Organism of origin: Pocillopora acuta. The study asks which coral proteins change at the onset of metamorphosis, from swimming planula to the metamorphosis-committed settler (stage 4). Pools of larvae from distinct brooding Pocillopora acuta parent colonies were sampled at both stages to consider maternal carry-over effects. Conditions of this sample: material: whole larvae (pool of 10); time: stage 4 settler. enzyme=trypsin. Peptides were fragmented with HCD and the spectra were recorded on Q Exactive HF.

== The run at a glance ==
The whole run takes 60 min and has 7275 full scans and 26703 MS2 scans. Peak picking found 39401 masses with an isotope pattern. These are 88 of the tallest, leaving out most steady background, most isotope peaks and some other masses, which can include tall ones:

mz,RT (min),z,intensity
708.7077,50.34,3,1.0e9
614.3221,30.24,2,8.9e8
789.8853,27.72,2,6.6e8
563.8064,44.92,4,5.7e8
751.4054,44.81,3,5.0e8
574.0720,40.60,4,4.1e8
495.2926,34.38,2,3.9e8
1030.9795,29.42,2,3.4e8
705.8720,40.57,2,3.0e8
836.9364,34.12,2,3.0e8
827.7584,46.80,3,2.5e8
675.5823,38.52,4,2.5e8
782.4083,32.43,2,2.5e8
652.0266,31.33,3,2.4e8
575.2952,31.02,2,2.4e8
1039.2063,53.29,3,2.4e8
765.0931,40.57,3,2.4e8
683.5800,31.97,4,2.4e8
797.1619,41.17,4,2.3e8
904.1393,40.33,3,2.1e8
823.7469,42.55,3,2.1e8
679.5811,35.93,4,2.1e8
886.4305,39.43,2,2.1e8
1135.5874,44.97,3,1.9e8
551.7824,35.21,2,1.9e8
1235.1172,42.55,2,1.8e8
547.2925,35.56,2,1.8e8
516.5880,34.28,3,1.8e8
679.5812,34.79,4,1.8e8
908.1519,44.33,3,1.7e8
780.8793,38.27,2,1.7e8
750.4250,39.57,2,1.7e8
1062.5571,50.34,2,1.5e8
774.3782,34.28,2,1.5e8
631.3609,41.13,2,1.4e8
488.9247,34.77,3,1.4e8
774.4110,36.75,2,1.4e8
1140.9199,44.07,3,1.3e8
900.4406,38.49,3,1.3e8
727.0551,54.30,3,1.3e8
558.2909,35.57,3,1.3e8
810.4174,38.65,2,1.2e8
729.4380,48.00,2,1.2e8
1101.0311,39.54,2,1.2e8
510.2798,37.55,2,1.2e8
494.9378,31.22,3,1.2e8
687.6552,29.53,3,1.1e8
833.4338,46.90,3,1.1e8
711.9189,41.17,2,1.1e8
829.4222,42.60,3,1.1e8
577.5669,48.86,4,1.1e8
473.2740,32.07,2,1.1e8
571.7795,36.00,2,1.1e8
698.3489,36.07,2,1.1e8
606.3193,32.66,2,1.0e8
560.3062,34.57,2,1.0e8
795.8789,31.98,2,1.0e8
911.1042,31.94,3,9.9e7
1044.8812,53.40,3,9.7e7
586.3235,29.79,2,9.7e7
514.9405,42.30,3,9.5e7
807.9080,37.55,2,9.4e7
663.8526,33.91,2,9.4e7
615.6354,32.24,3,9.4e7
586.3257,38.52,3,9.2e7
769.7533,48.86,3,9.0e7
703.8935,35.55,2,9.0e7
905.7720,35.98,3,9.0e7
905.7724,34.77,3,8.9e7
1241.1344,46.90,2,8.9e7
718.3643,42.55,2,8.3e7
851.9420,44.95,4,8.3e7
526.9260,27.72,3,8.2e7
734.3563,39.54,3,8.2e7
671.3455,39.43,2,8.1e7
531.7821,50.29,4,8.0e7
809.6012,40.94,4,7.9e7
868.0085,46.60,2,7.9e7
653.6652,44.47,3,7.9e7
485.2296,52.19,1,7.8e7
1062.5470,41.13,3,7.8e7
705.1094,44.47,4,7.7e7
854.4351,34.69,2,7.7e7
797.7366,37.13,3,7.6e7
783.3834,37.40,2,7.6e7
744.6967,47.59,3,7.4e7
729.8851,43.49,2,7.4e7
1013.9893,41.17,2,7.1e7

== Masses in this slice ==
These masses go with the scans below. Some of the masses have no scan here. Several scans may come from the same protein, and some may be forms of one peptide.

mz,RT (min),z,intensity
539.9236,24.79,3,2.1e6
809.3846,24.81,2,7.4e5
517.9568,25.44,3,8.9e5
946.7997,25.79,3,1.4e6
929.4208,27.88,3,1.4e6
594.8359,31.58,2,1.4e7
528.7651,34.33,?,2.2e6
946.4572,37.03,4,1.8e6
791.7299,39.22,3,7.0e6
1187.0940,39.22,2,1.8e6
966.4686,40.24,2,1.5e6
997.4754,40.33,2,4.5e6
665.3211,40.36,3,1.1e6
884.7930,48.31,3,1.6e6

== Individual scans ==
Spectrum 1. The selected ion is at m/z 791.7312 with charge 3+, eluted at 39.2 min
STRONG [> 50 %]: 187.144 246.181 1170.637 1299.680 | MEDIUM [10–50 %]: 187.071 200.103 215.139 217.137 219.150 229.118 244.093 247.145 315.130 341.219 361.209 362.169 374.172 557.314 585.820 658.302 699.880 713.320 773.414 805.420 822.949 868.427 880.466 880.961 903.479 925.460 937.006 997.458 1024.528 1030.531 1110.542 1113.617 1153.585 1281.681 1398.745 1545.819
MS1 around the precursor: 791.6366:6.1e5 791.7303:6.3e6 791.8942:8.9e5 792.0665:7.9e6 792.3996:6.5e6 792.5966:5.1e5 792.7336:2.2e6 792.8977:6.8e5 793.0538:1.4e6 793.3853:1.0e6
Hits: {"AAGDGELDVFVEGPLGEEKVDVK": 0.99}
From: Calponin-homology (CH) domain-containing protein (PMEA_00004799, A0AAU9WHX4, Pocillopora meandrina)
Fragment ions:
187.071  internal GE
200.103  b3
219.150  internal VF-CO
229.118  internal LD
244.093  internal AGD
246.181  y2
247.145  internal VF
315.130  b4
361.209  y3
362.169  internal DVF
557.314  y10^2
585.820  y11^2
699.880  y13^2
773.414  y14^2
822.949  y15^2
880.466  y16^2
880.961  y16^2+i
903.479  y8
937.006  y17^2
1113.617  y10
1170.637  y11
1281.681  y12-H2O
1299.680  y12
1398.745  y13
1545.819  y14

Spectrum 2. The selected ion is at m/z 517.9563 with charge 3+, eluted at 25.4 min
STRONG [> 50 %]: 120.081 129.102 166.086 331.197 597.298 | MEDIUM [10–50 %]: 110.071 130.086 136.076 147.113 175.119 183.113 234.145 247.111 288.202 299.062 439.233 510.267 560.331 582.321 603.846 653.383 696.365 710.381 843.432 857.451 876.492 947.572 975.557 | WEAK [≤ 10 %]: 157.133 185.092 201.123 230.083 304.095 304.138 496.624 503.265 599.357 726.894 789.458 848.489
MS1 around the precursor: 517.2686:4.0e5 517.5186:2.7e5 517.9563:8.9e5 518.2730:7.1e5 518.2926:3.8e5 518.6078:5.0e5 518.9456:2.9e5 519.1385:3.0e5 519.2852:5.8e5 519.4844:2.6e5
Hits: {"VM(ox)VSPPRVEPIPSK": 0.99}
From: Calponin-homology (CH) domain-containing protein (PMEA_00004799, A0AAU9WHX4, Pocillopora meandrina)
Fragment ions:
129.102  y1-H2O
130.086  y1-NH3
147.113  y1
183.113  b2-CH4SO
234.145  y2
247.111  b2
331.197  y3
496.624  p-CH4SO^3
560.331  y10^2
603.846  y11^2
653.383  y12^2
726.894  y13^2
Another precursor seems to contribute: KPLGDAQFVSATYR (3+), giving y1 175.119, y4 510.267, b6 582.321, y5 597.298, y6 696.365, b7 710.381, y7 843.432, b8 857.451

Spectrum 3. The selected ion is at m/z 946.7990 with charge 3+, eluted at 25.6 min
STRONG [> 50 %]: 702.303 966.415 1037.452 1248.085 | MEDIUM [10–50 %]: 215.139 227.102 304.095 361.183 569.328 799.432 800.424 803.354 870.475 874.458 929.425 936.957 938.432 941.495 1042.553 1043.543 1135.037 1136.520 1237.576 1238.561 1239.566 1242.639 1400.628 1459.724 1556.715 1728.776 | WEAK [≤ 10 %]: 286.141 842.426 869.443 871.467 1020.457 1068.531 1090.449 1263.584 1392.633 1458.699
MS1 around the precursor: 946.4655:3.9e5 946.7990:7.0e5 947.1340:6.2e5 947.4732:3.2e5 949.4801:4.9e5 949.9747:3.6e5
Hits: {"TLKPEPVSEKGDGVYTVAYTPEDEGR via the M+1 peak": 0.99}
From: Calponin-homology (CH) domain-containing protein (PMEA_00004799, A0AAU9WHX4, Pocillopora meandrina)
Fragment ions:
215.139  b2
227.102  internal PE
361.183  y3
569.328  b5
702.303  y6
803.354  y7
842.426  b16-H2O^2
966.415  y8
1037.452  y9
1068.531  b20^2
1135.037  y21^2
1136.520  y10
1237.576  y11
1239.566  y23-NH3^2
1248.085  y23^2
1400.628  y12
1556.715  y14
1728.776  y16

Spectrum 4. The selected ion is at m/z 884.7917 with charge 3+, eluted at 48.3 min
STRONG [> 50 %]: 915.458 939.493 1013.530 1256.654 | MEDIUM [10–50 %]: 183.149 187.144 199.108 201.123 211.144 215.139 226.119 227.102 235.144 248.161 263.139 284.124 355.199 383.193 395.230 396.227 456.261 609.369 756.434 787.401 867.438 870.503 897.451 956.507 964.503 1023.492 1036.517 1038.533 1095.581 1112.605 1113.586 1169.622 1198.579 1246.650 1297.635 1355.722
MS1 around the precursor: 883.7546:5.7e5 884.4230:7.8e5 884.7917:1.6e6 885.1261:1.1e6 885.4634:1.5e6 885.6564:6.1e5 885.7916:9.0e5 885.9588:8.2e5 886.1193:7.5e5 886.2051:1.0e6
Hits: {"VYAEGPGLQPEGVVSGVGAEFTIFTK": 0.99}
From: Calponin-homology (CH) domain-containing protein (PMEA_00004799, A0AAU9WHX4, Pocillopora meandrina)
Fragment ions:
187.144  internal TI-CO
199.108  internal PE-CO
215.139  internal TI
226.119  internal QP
227.102  internal PE
235.144  a2
248.161  y2
263.139  b2
284.124  internal EGP
383.193  internal PEGV
395.230  y3
396.227  internal PGLQ
609.369  y5
756.434  y6
787.401  b8
897.451  b9-H2O
915.458  b9
939.493  y8-NH3
956.507  y8
1013.530  y9
1095.581  y22^2
1112.605  y10
1169.622  y11
1198.579  b12
1256.654  y12
1297.635  b13
1355.722  y13

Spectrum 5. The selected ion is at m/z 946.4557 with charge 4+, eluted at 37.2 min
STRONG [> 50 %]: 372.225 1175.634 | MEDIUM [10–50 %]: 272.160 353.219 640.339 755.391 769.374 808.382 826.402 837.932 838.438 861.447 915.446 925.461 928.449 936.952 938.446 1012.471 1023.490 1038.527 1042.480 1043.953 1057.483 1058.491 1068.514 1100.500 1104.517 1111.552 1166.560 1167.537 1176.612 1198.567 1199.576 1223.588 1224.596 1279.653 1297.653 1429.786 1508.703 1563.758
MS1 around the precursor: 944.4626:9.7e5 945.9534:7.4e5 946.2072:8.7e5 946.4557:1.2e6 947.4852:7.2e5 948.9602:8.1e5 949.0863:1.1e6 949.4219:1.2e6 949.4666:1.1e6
Hits: {"LAVSVWGPGKVEEEVIVQDNGDHTYSC(cam)QYFPQK via the M+3 peak": 0.55}
From: Calponin-homology (CH) domain-containing protein (PMEA_00004799, A0AAU9WHX4, Pocillopora meandrina), if the peptide is right
Fragment ions:
353.219  b4-H2O
372.225  y3
1043.953  y17^2
1057.483  y8
1058.491  y8+i
1100.500  y18^2

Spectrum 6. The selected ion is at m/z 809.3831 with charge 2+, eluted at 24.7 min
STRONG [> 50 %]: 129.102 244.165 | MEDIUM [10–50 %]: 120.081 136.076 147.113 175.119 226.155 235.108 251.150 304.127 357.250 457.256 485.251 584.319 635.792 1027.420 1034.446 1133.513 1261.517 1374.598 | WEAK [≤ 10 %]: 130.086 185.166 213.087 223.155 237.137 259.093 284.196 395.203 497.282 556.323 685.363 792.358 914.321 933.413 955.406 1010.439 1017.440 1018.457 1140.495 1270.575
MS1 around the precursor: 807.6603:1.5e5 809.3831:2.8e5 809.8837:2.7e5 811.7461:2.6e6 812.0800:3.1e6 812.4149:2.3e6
Hits: {"YAIHVTC(cam)GDEDIPK": 0.99}
From: Calponin-homology (CH) domain-containing protein (PMEA_00004799, A0AAU9WHX4, Pocillopora meandrina)
Fragment ions:
129.102  y1-H2O
130.086  y1-NH3
136.076  imm. Y
147.113  y1
223.155  internal IH-CO
226.155  y2-H2O
235.108  b2
237.137  internal HV
244.165  y2
251.150  internal IH
357.250  y3
457.256  a4
485.251  b4
556.323  a5
584.319  b5
635.792  y11^2
685.363  b6
1017.440  b9
1034.446  y9
1133.513  y10
1261.517  b11
1270.575  y11
1374.598  b12

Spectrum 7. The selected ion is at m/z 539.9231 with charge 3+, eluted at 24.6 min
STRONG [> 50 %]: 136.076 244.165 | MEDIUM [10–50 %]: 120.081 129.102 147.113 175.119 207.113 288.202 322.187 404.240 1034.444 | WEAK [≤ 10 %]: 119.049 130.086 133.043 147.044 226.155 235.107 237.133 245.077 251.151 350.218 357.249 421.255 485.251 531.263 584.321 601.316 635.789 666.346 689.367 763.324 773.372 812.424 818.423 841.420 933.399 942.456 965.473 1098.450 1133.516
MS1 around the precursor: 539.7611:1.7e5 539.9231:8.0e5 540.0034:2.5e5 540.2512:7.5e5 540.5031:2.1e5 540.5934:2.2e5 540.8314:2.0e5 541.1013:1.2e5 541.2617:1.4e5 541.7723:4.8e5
The same neutral mass as scan 6, at another charge and at about the same time. The peaks in common include that scan's b4, b5, y1, y2, y3, y9, y10 and y11^2.
Hits: {"YAIHVTC(cam)GDEDIPK": 0.99}
From: Calponin-homology (CH) domain-containing protein (PMEA_00004799, A0AAU9WHX4, Pocillopora meandrina)
Fragment ions:
129.102  y1-H2O
130.086  y1-NH3
133.043  imm. C(cam)
136.076  imm. Y
147.113  y1
207.113  a2
226.155  y2-H2O
235.107  b2
237.133  internal HV
244.165  y2
245.077  internal DE
251.151  internal IH
322.187  internal AIH
350.218  internal IHV
357.249  y3
421.255  internal AIHV
485.251  b4
584.321  b5
601.316  y5
635.789  y11^2
773.372  y7
933.399  y8
1034.444  y9
1133.516  y10

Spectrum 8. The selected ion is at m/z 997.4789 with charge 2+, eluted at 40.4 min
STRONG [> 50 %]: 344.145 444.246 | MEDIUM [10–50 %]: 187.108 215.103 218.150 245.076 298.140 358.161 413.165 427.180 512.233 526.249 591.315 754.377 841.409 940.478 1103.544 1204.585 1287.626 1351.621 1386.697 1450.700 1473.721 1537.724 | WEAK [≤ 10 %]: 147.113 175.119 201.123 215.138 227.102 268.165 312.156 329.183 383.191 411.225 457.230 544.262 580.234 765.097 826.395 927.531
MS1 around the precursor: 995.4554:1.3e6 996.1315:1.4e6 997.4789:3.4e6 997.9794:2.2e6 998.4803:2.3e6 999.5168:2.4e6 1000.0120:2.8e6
Hits: {"VDELSVM(ox)TYVSYFPEAK": 0.99}
From: Calponin-homology (CH) domain-containing protein (PMEA_00004799, A0AAU9WHX4, Pocillopora meandrina)
Fragment ions:
147.113  y1
187.108  a2
201.123  y2-NH3
215.103  b2
218.150  y2
227.102  internal PE
245.076  internal DE
298.140  internal PEA
329.183  y3-H2O
344.145  b3
358.161  internal DEL
444.246  y4
457.230  b4
526.249  b5-H2O
544.262  b5
591.315  y5
754.377  y6
841.409  y7
940.478  y8
1103.544  y9
1204.585  y10
1287.626  y11-CH4SO
1351.621  y11
1386.697  y12-CH4SO
1450.700  y12
1473.721  y13-CH4SO
1537.724  y13

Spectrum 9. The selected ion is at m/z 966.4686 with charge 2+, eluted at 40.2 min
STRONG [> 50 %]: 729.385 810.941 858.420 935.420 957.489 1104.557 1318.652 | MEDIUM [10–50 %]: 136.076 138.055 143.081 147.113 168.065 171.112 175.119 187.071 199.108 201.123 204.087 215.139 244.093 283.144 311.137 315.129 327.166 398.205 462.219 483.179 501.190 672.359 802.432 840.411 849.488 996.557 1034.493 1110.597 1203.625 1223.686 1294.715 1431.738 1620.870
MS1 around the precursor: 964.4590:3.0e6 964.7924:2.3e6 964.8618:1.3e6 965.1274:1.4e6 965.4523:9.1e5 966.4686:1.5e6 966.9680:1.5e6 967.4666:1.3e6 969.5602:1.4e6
Against scan 1, this peptide measures about 441.25 Da lighter. Shared peaks include scan 1's b4. Shifted by that mass: that scan's y8 to 462.219 (y4 here), y10 to 672.359 (y6 here), y12 to 858.420 (y8 here), y13 to 957.489 (y9 here), y14 to 1104.557 (y10 here).
Hits: {"AAGDGELDVFVEGPLGEEK": 0.99}
From: Calponin-homology (CH) domain-containing protein (PMEA_00004799, A0AAU9WHX4, Pocillopora meandrina)
Fragment ions:
143.081  b2
147.113  y1
171.112  internal LG
187.071  internal GE
244.093  internal AGD
315.129  b4
462.219  y4
483.179  b6-H2O
501.190  b6
672.359  y6
840.411  y8-H2O
858.420  y8
957.489  y9
1104.557  y10
1203.625  y11
1318.652  y12
1431.738  y13

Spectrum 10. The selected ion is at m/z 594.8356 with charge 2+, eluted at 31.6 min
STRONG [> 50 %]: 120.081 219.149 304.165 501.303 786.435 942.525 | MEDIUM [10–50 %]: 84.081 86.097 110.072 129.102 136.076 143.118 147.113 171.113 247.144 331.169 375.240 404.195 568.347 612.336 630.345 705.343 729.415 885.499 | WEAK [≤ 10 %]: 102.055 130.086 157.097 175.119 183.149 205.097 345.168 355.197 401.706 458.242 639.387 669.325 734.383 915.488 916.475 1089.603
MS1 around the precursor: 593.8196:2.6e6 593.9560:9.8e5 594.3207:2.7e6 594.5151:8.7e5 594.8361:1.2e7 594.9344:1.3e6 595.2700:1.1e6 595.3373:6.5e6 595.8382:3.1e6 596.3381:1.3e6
Hits: {"VFGVGVEPSGLK": 0.99}
From: Calponin-homology (CH) domain-containing protein (PMEA_00004799, A0AAU9WHX4, Pocillopora meandrina)
Fragment ions:
84.081  imm. K-NH3
86.097  imm. L/I
102.055  imm. E
120.081  imm. F
129.102  y1-H2O
130.086  y1-NH3
143.118  internal GL-CO
147.113  y1
157.097  internal GV
171.113  internal GL
205.097  internal FG
219.149  a2
247.144  b2
304.165  b3
355.197  internal PSGL
501.303  y5
612.336  y6-H2O
630.345  y6
729.415  y7
786.435  y8
885.499  y9
942.525  y10
1089.603  y11

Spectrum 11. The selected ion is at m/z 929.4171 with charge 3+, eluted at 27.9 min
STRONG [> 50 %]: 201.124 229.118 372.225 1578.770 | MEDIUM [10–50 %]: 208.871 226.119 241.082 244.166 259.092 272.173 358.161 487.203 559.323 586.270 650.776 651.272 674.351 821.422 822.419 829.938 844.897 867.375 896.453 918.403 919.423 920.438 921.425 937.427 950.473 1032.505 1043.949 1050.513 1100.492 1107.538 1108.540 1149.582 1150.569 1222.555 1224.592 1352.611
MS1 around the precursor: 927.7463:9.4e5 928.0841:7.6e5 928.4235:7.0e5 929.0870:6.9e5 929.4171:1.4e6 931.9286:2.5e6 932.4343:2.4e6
Hits: {"VEEEVIVQDNGDHTYSC(cam)QYFPQK via the M+1 peak": 0.90}
From: Calponin-homology (CH) domain-containing protein (PMEA_00004799, A0AAU9WHX4, Pocillopora meandrina)
Fragment ions:
201.124  a2
229.118  b2
358.161  b3
372.225  y3
487.203  b4
586.270  b5
1043.949  y17^2
1100.492  y18^2

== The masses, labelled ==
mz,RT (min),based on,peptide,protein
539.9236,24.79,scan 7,YAIHVTC(cam)GDEDIPK,Calponin-homology (CH) domain-containing protein (A0AAU9WHX4)
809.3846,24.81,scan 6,YAIHVTC(cam)GDEDIPK,Calponin-homology (CH) domain-containing protein (A0AAU9WHX4)
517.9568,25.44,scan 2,VM(ox)VSPPRVEPIPSK,Calponin-homology (CH) domain-containing protein (A0AAU9WHX4)
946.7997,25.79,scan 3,TLKPEPVSEKGDGVYTVAYTPEDEGR via the M+1 peak,Calponin-homology (CH) domain-containing protein (A0AAU9WHX4)
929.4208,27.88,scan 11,VEEEVIVQDNGDHTYSC(cam)QYFPQK via the M+1 peak,Calponin-homology (CH) domain-containing protein (A0AAU9WHX4)
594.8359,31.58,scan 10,VFGVGVEPSGLK,Calponin-homology (CH) domain-containing protein (A0AAU9WHX4)
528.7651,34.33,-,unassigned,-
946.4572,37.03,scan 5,LAVSVWGPGKVEEEVIVQDNGDHTYSC(cam)QYFPQK via the M+3 peak (uncertain),"Calponin-homology (CH) domain-containing protein (A0AAU9WHX4), if the peptide is right"
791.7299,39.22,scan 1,AAGDGELDVFVEGPLGEEKVDVK,Calponin-homology (CH) domain-containing protein (A0AAU9WHX4)
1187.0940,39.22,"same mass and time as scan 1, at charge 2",AAGDGELDVFVEGPLGEEKVDVK,Calponin-homology (CH) domain-containing protein (A0AAU9WHX4)
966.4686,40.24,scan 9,AAGDGELDVFVEGPLGEEK,Calponin-homology (CH) domain-containing protein (A0AAU9WHX4)
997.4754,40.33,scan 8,VDELSVM(ox)TYVSYFPEAK,Calponin-homology (CH) domain-containing protein (A0AAU9WHX4)
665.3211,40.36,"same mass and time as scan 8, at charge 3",VDELSVM(ox)TYVSYFPEAK,Calponin-homology (CH) domain-containing protein (A0AAU9WHX4)
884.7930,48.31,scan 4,VYAEGPGLQPEGVVSGVGAEFTIFTK,Calponin-homology (CH) domain-containing protein (A0AAU9WHX4)

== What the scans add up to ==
- Scans 1, 2, 3, 4, 6, 7, 8, 9, 10 and 11: 9 peptides of Calponin-homology (CH) domain-containing protein (PMEA_00004799, A0AAU9WHX4, Pocillopora meandrina). These scans cover residues 411-427, 486-508, 628-641, 644-655, 668-690, 802-815, 831-856 and 1446-1471 of its 3118 residues. Scan 5 may belong here too.